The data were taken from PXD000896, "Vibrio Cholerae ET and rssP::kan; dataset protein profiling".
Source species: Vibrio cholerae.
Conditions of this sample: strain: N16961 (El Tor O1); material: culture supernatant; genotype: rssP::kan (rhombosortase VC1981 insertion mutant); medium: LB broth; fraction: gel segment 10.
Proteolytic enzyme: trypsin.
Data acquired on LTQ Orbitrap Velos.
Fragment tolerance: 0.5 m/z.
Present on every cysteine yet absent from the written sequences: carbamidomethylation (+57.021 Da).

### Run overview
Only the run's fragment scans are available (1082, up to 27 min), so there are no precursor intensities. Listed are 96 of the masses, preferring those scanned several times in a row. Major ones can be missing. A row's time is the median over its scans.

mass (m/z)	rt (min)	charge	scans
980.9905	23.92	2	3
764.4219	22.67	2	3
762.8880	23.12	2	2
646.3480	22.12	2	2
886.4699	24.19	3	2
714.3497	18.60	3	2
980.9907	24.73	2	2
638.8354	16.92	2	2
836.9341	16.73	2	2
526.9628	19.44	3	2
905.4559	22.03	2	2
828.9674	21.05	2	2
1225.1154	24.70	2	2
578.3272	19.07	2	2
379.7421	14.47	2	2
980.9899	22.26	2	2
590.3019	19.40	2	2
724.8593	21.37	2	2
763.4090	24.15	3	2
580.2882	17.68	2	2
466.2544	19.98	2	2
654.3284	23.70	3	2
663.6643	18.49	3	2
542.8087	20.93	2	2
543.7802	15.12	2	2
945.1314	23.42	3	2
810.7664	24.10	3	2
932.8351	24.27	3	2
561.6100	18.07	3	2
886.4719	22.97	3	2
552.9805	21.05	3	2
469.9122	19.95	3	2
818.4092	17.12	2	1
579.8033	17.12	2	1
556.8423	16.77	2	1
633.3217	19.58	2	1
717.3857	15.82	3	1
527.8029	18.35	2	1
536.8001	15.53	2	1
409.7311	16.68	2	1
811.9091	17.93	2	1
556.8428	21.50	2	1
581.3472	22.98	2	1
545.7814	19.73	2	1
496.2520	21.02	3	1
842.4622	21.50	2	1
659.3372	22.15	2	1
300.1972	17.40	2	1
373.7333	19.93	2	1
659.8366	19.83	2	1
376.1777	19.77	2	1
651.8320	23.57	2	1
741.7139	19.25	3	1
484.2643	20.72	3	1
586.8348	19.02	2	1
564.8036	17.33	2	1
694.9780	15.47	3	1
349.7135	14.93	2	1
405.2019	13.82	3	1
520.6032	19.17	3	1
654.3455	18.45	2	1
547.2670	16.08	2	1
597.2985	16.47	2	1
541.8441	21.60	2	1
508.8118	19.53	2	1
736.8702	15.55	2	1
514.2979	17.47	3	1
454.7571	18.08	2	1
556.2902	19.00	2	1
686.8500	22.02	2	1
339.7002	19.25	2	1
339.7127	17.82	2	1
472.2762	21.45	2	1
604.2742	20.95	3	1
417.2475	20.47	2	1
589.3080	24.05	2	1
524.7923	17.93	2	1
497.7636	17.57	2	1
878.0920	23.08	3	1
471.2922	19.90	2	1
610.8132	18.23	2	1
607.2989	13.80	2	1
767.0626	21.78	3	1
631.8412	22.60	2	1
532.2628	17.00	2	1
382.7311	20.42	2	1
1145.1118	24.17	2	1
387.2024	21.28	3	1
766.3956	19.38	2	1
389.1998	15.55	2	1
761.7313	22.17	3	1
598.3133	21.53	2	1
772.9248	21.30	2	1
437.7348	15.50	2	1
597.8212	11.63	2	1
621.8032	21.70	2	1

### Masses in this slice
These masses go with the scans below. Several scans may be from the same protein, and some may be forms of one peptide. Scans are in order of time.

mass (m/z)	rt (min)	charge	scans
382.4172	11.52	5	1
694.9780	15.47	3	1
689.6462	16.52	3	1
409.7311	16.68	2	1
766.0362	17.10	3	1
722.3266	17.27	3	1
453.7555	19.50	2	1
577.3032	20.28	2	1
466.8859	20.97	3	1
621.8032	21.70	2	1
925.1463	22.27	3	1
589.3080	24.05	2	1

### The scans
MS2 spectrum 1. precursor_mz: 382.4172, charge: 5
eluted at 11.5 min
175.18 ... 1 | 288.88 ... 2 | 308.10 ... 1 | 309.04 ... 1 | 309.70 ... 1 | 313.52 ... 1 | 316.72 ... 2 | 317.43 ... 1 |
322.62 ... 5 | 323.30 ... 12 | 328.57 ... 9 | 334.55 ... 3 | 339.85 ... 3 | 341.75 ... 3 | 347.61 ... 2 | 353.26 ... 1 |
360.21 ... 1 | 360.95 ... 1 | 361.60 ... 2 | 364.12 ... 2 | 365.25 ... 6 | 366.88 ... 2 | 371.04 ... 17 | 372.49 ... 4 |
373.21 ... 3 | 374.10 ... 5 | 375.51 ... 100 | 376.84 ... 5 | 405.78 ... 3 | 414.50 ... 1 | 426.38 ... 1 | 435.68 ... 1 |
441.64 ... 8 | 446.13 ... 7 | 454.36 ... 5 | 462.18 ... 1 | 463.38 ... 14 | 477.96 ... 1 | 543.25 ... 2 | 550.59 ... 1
Best hit: EQIKLLNNKFASFIDK - 0.75
Peak identities: 375.51 [y3], 371.04 [b3], 463.38 [b12 3+]

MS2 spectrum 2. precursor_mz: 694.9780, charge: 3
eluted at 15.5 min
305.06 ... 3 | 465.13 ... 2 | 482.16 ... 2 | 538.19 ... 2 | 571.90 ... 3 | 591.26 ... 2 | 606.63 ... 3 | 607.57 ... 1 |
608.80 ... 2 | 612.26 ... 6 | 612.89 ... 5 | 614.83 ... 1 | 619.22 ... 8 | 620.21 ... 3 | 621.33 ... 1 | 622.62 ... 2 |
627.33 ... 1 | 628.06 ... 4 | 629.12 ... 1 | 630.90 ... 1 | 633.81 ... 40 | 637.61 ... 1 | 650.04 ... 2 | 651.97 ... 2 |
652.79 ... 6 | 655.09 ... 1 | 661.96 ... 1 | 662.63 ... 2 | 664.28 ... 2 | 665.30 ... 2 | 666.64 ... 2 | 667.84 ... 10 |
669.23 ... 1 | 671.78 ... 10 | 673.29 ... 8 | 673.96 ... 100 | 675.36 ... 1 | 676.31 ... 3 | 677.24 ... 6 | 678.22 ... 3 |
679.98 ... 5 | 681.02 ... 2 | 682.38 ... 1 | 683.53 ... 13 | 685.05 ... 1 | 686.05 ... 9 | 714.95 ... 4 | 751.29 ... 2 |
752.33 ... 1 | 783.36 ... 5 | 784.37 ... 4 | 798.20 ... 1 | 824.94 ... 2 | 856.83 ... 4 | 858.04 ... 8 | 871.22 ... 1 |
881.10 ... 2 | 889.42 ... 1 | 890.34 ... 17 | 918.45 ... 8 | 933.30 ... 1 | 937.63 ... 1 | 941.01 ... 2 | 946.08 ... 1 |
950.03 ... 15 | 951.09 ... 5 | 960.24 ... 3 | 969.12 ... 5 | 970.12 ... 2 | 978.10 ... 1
Best hit: AIGEM(ox)HSEM(ox)ASRPSFDSAK - 0.99
Peak identities: 305.06 [y3], 751.29 [y7], 714.95 [y13 2+], 783.36 [y14 2+], 856.83 [y15 2+], 950.03 [y17 2+], 633.81 [y17 3+], 969.12 [b18 2+], 671.78 [y12 2+ or y18 3+], 890.34 [b16 2+ or y8-NH3], 752.33 [y7 isotope]

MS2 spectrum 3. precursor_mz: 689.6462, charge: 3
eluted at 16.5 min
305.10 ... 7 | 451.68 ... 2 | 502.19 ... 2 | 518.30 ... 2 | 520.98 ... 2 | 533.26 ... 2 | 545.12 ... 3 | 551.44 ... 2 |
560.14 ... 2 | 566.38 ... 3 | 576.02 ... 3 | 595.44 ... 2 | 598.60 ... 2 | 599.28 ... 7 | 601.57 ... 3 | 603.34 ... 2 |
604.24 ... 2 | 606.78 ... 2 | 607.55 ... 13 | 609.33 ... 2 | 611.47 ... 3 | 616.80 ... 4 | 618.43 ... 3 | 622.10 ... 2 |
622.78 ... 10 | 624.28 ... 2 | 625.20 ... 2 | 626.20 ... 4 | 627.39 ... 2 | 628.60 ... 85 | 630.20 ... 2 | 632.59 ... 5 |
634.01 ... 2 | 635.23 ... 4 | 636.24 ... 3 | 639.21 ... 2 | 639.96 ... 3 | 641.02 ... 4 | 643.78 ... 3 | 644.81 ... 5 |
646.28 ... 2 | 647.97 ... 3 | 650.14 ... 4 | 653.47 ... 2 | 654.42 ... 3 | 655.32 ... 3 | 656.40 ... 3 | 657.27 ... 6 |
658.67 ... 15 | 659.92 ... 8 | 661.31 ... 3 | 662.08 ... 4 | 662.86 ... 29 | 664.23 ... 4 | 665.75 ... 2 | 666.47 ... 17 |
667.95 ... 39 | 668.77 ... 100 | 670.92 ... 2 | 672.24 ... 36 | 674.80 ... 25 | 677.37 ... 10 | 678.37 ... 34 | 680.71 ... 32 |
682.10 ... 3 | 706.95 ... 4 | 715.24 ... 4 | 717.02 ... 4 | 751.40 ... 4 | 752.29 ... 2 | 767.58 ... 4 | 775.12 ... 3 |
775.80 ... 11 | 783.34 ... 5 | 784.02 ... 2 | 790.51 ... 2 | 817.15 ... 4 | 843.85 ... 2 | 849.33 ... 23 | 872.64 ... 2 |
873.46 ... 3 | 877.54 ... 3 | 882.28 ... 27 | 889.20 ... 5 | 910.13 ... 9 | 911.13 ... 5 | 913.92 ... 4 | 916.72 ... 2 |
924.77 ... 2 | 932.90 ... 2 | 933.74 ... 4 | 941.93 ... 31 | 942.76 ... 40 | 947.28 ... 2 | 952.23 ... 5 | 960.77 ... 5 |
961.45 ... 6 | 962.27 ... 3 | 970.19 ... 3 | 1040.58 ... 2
Relative to scan 2, the neutral mass is about 16.00 Da lighter. The peaks in common include that scan's y3 and y7. Shifted by that mass, divided by the ion's charge: scan 2's y15 2+ to 849.33, y17 2+ to 941.93, y17 3+ to 628.60.
Best hit: AIGEMHSEM(ox)ASRPSFDSAK - 0.85 or AIGEM(ox)HSEMASRPSFDSAK - 0.15
Peak identities, taking the likeliest candidate: 305.10 [y3], 654.42 [y6], 751.40 [y7], 849.33 [y15 2+], 941.93 [y17 2+], 628.60 [y17 3+], 666.47 [y18 3+], 639.21 [b6], 658.67 [b12 2+], 882.28 [b16 2+], 752.29 [y7 isotope]

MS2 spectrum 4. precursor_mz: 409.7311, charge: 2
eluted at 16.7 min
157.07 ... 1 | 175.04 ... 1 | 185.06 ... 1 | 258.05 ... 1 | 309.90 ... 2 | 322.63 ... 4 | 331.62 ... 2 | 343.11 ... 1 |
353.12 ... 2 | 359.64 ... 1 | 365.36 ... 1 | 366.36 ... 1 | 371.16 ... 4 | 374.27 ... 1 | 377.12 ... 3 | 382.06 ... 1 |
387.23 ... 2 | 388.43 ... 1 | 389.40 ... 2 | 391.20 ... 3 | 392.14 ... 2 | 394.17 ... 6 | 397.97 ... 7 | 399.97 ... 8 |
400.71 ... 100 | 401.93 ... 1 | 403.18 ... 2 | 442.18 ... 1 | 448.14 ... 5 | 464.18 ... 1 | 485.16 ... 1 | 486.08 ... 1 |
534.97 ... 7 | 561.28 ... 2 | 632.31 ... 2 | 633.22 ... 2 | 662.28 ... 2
Best hit: VGTIAMAR - 0.98
Peak identities: 377.12 [y3], 448.14 [y4], 561.28 [y5], 331.62 [y6 2+], 371.16 [b4], 400.71 [parent-H2O 2+]

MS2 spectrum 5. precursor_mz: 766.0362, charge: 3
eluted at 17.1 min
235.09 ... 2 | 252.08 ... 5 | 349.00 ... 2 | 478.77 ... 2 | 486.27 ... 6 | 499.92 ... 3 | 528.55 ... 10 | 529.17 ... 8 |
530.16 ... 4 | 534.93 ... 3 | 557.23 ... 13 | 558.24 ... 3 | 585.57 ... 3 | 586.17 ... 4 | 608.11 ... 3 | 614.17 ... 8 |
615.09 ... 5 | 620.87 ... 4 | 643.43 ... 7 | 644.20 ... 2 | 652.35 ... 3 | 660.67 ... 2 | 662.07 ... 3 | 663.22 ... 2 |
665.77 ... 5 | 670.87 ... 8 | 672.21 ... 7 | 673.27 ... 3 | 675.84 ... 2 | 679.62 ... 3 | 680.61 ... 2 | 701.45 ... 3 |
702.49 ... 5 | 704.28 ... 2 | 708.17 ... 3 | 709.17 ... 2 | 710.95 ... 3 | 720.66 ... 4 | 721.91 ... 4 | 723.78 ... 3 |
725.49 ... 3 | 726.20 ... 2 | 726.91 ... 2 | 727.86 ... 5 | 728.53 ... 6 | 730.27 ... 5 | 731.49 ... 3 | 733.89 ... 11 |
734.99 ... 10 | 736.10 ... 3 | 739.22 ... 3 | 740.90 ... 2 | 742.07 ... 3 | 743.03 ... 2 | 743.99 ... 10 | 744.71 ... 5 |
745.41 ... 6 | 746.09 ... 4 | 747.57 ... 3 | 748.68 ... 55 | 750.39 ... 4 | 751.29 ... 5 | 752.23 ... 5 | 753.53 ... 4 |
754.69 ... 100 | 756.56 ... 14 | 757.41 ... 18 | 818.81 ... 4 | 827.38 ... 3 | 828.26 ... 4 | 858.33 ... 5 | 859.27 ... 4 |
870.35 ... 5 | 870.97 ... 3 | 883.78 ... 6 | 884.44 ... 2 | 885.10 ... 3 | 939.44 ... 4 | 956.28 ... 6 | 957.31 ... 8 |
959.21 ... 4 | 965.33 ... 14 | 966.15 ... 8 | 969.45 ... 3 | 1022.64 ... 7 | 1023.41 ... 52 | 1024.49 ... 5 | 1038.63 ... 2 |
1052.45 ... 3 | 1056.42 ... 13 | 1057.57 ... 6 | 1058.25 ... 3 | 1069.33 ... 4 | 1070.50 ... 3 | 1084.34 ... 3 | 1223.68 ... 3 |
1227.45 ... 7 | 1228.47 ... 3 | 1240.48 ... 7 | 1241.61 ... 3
Best hit: NHDYLQGQIGNPTGEDAPNKK - 0.99
Peak identities: 486.27 [y4], 557.23 [y5], 672.21 [y6], 858.33 [y8], 1056.42 [y10], 528.55 [y10 2+], 1227.45 [y12], 614.17 [y12 2+], 965.33 [y18 2+], 1023.41 [y19 2+], 252.08 [b2], 828.26 [b7], 956.28 [b8], 1069.33 [b9], 1240.48 [b11], 748.68 [b14 2+], 349.00 [b3-H2O], 754.69 [y15-H2O 2+ or y15-NH3 2+], 558.24 [y5 isotope], 673.27 [y6 isotope], 1057.57 [y10 isotope], 1070.50 [b9 isotope], 1228.47 [y12 isotope], 1241.61 [b11 isotope]

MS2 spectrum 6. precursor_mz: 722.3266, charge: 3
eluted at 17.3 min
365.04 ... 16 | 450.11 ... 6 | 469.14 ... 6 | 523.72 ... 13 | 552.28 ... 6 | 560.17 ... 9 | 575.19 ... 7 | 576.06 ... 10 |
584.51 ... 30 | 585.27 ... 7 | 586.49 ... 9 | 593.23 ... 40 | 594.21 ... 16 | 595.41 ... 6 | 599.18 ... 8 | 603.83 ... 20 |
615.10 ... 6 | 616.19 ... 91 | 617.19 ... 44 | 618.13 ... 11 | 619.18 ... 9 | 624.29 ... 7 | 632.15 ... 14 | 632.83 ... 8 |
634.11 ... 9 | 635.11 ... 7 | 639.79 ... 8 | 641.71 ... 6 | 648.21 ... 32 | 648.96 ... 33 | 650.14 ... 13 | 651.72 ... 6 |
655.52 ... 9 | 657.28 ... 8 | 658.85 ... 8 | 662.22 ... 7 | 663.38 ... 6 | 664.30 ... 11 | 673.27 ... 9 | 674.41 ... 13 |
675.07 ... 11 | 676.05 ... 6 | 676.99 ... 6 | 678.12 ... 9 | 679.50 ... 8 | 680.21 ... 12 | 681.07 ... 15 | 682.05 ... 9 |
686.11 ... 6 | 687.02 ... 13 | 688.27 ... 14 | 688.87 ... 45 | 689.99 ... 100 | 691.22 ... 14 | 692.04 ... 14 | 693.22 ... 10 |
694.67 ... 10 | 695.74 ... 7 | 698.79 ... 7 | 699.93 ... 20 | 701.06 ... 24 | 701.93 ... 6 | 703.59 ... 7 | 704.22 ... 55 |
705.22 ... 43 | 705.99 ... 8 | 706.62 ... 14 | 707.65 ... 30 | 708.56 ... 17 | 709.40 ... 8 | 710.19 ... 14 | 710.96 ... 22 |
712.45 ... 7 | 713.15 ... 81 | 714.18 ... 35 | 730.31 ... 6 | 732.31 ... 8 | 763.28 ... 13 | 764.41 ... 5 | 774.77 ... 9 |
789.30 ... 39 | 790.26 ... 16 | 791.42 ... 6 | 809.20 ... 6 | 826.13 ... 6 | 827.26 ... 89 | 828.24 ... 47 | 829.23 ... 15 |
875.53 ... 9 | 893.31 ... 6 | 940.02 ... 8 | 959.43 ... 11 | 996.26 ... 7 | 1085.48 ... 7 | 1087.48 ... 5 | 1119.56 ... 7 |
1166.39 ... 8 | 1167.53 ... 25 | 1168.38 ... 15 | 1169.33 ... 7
Best hit: VHAHDENNECGIGDTVEIR - 0.99
Peak identities: 732.31 [y6], 789.30 [y7], 959.43 [y9], 1119.56 [y10], 523.72 [b9 2+], 603.83 [b10 2+], 632.15 [b11 2+], 688.87 [b12 2+], 774.77 [b14 2+], 599.18 [y5-H2O], 560.17 [b5 or y10 2+], 790.26 [y7 isotope]

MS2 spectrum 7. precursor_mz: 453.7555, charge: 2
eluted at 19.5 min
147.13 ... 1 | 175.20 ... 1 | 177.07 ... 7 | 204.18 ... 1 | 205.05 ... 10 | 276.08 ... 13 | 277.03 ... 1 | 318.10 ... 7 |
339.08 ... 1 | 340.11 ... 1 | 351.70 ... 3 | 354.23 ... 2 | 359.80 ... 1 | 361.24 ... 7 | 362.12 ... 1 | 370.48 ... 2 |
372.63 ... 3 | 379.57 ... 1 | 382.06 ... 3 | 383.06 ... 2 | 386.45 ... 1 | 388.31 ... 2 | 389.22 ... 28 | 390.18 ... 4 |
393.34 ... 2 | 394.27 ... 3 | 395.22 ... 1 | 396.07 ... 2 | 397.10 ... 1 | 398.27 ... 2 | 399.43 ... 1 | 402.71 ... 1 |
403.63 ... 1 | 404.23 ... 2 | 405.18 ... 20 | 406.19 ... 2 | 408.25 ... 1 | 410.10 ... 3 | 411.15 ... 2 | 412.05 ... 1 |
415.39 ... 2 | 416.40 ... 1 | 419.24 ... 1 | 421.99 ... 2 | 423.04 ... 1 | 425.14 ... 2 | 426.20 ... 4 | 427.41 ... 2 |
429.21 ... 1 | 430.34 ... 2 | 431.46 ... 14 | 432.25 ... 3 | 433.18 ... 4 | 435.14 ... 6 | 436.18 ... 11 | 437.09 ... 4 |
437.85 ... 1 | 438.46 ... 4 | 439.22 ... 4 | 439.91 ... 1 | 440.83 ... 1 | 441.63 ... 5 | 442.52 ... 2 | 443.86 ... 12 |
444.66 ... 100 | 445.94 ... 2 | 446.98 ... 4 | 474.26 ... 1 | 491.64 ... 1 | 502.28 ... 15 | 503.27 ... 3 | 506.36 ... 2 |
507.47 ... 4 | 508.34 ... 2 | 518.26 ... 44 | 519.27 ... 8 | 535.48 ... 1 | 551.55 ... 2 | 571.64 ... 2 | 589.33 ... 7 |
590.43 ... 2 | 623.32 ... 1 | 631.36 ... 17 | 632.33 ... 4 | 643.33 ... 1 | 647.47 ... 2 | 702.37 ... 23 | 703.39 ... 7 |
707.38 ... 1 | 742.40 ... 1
Best hit: GFAIISNGK - 0.99
Peak identities: 318.10 [y3], 405.18 [y4], 518.26 [y5], 631.36 [y6], 702.37 [y7], 351.70 [y7 2+], 205.05 [b2], 276.08 [b3], 389.22 [b4], 502.28 [b5], 589.33 [b6], 703.39 [b7], 177.07 [a2], 361.24 [a4], 444.66 [parent-H2O 2+], 390.18 [b4 isotope], 406.19 [y4 isotope], 503.27 [b5 isotope], 519.27 [y5 isotope], 590.43 [b6 isotope], 632.33 [y6 isotope]

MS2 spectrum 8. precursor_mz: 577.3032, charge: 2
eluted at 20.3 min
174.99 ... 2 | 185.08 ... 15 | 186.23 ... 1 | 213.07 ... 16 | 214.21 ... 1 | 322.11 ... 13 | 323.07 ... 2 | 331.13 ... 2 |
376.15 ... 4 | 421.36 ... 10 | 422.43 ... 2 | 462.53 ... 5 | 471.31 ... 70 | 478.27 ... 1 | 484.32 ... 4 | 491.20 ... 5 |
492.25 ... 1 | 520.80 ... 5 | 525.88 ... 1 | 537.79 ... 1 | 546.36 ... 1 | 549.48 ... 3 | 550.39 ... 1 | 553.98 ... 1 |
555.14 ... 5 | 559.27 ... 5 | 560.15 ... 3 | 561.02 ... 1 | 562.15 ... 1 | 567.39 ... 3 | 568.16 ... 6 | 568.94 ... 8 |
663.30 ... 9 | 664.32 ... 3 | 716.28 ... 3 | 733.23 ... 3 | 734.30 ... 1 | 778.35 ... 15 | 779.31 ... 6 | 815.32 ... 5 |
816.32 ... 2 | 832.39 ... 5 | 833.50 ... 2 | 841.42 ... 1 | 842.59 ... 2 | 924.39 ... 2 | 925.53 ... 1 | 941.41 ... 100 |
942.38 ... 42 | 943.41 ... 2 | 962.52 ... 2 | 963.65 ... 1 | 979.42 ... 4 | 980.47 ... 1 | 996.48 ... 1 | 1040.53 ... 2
Best hit: LVYDNQVFR - 0.99
Peak identities: 322.11 [y2], 421.36 [y3], 663.30 [y5], 778.35 [y6], 941.41 [y7], 471.31 [y7 2+], 520.80 [y8 2+], 213.07 [b2], 376.15 [b3], 491.20 [b4], 733.23 [b6], 832.39 [b7], 979.42 [b8], 924.39 [y7-NH3], 716.28 [b6-NH3], 815.32 [b7-NH3], 962.52 [b8-NH3], 185.08 [a2], 568.16 [parent-H2O 2+], 422.43 [y3 isotope], 492.25 [b4 isotope], 664.32 [y5 isotope], 734.30 [b6 isotope], 779.31 [y6 isotope], 816.32 [b7-NH3 isotope], 833.50 [b7 isotope], 925.53 [y7-NH3 isotope], 942.38 [y7 isotope], 963.65 [b8-NH3 isotope], 980.47 [b8 isotope]

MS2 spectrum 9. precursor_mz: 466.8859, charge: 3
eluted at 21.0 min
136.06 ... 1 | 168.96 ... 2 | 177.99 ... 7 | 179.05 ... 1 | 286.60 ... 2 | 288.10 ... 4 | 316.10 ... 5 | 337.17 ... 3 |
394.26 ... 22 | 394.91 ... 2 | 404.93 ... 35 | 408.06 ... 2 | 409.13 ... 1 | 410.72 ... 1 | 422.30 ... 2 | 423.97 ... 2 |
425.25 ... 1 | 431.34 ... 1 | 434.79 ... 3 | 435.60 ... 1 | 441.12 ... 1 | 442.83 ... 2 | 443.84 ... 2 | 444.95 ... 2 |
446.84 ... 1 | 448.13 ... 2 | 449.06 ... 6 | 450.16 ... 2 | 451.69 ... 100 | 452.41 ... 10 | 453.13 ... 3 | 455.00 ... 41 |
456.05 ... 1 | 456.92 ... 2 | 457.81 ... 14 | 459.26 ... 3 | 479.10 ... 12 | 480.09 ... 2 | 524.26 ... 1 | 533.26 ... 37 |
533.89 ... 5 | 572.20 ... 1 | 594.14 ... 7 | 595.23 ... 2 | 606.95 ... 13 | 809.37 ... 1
Best hit: EGFYDNTLFHR - 0.99
Peak identities: 459.26 [y3], 286.60 [y4 2+], 337.17 [y5 2+], 394.26 [y6 2+], 451.69 [y7 2+], 533.26 [y8 2+], 606.95 [y9 2+], 404.93 [y9 3+], 316.10 [b3-H2O], 479.10 [b4-H2O], 594.14 [b5-H2O], 480.09 [b4-H2O isotope], 595.23 [b5-H2O isotope]

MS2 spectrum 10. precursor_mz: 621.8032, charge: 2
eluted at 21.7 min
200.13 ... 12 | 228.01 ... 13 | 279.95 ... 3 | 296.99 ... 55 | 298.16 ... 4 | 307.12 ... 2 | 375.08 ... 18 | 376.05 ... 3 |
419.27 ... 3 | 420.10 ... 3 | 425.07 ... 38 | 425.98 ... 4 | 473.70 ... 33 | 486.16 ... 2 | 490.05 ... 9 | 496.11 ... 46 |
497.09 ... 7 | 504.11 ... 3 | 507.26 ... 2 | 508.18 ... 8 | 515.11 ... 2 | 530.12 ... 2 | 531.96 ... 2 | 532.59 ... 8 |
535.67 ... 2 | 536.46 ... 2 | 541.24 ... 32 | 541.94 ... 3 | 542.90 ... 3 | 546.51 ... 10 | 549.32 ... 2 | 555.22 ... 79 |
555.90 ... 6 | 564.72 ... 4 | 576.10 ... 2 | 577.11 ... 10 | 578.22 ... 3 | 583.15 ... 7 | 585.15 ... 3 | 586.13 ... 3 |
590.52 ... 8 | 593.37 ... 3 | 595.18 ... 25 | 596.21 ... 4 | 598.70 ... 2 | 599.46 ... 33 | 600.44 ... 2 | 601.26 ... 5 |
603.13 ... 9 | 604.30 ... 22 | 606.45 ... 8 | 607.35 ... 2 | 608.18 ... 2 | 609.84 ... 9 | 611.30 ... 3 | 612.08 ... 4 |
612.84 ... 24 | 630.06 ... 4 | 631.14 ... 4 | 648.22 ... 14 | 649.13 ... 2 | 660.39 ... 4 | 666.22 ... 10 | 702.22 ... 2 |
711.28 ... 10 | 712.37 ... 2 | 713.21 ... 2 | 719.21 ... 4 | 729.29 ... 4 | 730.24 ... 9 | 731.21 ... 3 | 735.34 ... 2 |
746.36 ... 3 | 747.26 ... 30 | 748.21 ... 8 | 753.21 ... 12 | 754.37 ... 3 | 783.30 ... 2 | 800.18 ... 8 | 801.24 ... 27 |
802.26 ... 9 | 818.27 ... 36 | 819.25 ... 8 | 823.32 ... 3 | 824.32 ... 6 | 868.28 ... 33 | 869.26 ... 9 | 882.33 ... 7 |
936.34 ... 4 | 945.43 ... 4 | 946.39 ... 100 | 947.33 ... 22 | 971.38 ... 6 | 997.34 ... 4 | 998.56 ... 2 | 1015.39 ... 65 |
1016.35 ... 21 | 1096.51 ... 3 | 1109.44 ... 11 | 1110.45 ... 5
Best hit: NLFDSAVAKYD - 0.99
Peak identities: 296.99 [y2], 425.07 [y3], 496.11 [y4], 595.18 [y5], 666.22 [y6], 753.21 [y7], 868.28 [y8], 1015.39 [y9], 508.18 [y9 2+], 228.01 [b2], 375.08 [b3], 490.05 [b4], 577.11 [b5], 648.22 [b6], 747.26 [b7], 818.27 [b8], 946.39 [b9], 473.70 [b9 2+], 1109.44 [b10], 555.22 [b10 2+], 735.34 [y7-H2O], 997.34 [y9-H2O], 631.14 [b6-NH3], 729.29 [b7-H2O], 730.24 [b7-NH3], 800.18 [b8-H2O], 801.24 [b8-NH3], 200.13 [a2], 719.21 [a7], 612.84 [parent-H2O 2+], 376.05 [b3 isotope], 425.98 [y3 isotope], 497.09 [y4 isotope], 596.21 [y5 isotope], 731.21 [b7-NH3 isotope], 748.21 [b7 isotope], 754.37 [y7 isotope], 802.26 [b8-NH3 isotope], 819.25 [b8 isotope], 869.26 [y8 isotope], 947.33 [b9 isotope], 1016.35 [y9 isotope]

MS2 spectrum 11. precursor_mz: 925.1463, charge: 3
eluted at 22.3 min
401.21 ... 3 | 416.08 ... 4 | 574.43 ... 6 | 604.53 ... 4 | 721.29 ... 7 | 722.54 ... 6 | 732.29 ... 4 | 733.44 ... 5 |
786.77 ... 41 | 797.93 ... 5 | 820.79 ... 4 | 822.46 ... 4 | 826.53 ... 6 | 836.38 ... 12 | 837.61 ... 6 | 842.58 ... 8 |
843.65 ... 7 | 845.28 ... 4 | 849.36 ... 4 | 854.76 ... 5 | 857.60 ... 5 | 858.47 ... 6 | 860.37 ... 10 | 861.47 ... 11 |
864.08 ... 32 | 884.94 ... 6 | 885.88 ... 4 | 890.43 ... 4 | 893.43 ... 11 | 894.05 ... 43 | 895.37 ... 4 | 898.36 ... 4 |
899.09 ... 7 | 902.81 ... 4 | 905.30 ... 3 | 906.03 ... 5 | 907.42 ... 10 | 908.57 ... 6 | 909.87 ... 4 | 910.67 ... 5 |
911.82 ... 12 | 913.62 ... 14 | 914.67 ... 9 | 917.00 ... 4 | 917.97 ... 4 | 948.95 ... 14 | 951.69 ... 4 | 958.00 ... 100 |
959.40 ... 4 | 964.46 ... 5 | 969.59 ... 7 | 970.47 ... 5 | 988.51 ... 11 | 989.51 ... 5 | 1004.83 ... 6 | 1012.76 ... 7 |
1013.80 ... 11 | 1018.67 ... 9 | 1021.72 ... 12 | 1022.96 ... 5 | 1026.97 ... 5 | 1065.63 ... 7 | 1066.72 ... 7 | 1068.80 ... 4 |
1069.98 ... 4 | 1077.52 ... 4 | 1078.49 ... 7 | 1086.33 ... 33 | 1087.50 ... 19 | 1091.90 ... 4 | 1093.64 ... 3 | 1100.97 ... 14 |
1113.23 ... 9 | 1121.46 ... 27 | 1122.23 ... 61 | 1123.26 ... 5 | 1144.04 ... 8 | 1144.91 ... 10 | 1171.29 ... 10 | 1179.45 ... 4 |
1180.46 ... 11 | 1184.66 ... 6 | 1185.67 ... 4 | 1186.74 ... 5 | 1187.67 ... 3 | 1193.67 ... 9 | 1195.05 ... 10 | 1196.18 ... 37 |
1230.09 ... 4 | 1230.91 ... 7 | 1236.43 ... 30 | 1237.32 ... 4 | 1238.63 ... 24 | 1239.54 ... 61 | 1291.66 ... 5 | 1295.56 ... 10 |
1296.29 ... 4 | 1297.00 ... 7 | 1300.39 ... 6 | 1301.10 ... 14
Best hit: ALISFAEQGATIHLQQTQDFSAIQR - 0.99
Peak identities: 574.43 [y5], 721.29 [y6], 836.38 [y7], 964.46 [y8], 1065.63 [y9], 1193.67 [y10], 786.77 [y13 2+], 893.43 [y15 2+], 1021.72 [y18 2+], 1086.33 [y19 2+], 1121.46 [y20 2+], 1195.05 [y21 2+], 1238.63 [y22 2+], 1295.56 [y23 2+], 864.08 [y23 3+], 732.29 [b7], 860.37 [b8], 988.51 [b10], 1100.97 [b20 2+], 1144.04 [b21 2+], 1236.43 [b23 2+], 989.51 [b10 isotope]

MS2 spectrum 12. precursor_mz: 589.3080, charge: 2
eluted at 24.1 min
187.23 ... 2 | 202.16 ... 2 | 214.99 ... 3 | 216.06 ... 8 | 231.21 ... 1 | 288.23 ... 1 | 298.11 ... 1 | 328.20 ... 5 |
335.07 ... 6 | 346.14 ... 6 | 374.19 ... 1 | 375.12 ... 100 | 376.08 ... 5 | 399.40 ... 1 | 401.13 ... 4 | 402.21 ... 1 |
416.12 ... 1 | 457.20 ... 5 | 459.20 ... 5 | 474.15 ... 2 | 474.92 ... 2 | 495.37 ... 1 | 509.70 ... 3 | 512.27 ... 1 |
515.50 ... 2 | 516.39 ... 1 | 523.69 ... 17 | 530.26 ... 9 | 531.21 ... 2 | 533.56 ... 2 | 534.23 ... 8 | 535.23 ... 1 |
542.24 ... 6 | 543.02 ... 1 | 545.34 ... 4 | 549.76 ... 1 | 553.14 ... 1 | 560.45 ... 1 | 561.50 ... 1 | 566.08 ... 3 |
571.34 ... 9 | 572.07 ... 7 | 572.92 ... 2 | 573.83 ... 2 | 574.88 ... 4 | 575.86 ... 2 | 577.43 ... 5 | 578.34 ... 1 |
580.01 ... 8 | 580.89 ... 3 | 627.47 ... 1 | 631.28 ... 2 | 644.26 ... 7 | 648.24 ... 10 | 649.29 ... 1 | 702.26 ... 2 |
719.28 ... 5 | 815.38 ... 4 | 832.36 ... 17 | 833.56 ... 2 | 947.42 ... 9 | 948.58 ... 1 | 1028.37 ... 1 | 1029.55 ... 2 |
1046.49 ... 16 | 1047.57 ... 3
Best hit: AFSDLNAIDVL - 0.99
Peak identities: 346.14 [y3], 459.20 [y4], 530.26 [y5], 644.26 [y6], 534.23 [b5], 648.24 [b6], 719.28 [b7], 832.36 [b8], 947.42 [b9], 1046.49 [b10], 328.20 [y3-H2O], 631.28 [b6-NH3], 815.38 [b8-NH3], 1029.55 [b10-NH3], 580.01 [parent-H2O 2+], 531.21 [y5 isotope], 535.23 [b5 isotope], 649.29 [b6 isotope], 948.58 [b9 isotope], 1047.57 [b10 isotope]

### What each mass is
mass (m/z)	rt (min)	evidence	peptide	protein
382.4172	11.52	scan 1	EQIKLLNNKFASFIDK (uncertain)	-
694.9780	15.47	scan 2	AIGEM(ox)HSEM(ox)ASRPSFDSAK	Negative regulator of flagellin synthesis (Q9KQ03)
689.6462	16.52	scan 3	AIGEMHSEM(ox)ASRPSFDSAK (site uncertain)	Negative regulator of flagellin synthesis (Q9KQ03)
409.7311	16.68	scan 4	VGTIAMAR	Peptidyl-prolyl cis-trans isomerase (A0A085Q619)
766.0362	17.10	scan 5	NHDYLQGQIGNPTGEDAPNKK	Fructose-bisphosphate aldolase (A0A395TXV7)
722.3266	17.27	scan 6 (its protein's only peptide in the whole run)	VHAHDENNECGIGDTVEIR	rpsQ (rests on one peptide)
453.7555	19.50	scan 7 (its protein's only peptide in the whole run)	GFAIISNGK	VC_1209 (rests on one peptide)
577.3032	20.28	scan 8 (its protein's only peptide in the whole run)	LVYDNQVFR	PepSY domain-containing protein (A0A5C9SRJ7) (rests on one peptide)
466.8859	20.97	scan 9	EGFYDNTLFHR	Peptidyl-prolyl cis-trans isomerase (A0A085Q619)
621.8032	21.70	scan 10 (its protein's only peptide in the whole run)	NLFDSAVAKYD	DUF3802 family protein (A0A5R8KZR1) (rests on one peptide)
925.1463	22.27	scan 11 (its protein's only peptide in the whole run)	ALISFAEQGATIHLQQTQDFSAIQR	pepB (rests on one peptide)
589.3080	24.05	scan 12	AFSDLNAIDVL	Fructose-bisphosphate aldolase (A0A395TXV7)

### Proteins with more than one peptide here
- Scans 4 and 9: 2 peptides of Peptidyl-prolyl cis-trans isomerase (BC353_03300, A0A085Q619). These scans cover residues 33-43 and 80-87 of its 164 residues.
- Scans 5 and 12: 2 peptides of Fructose-bisphosphate aldolase (BC353_02275, A0A395TXV7). These scans cover residues 306-326 and 348-358 of its 358 residues.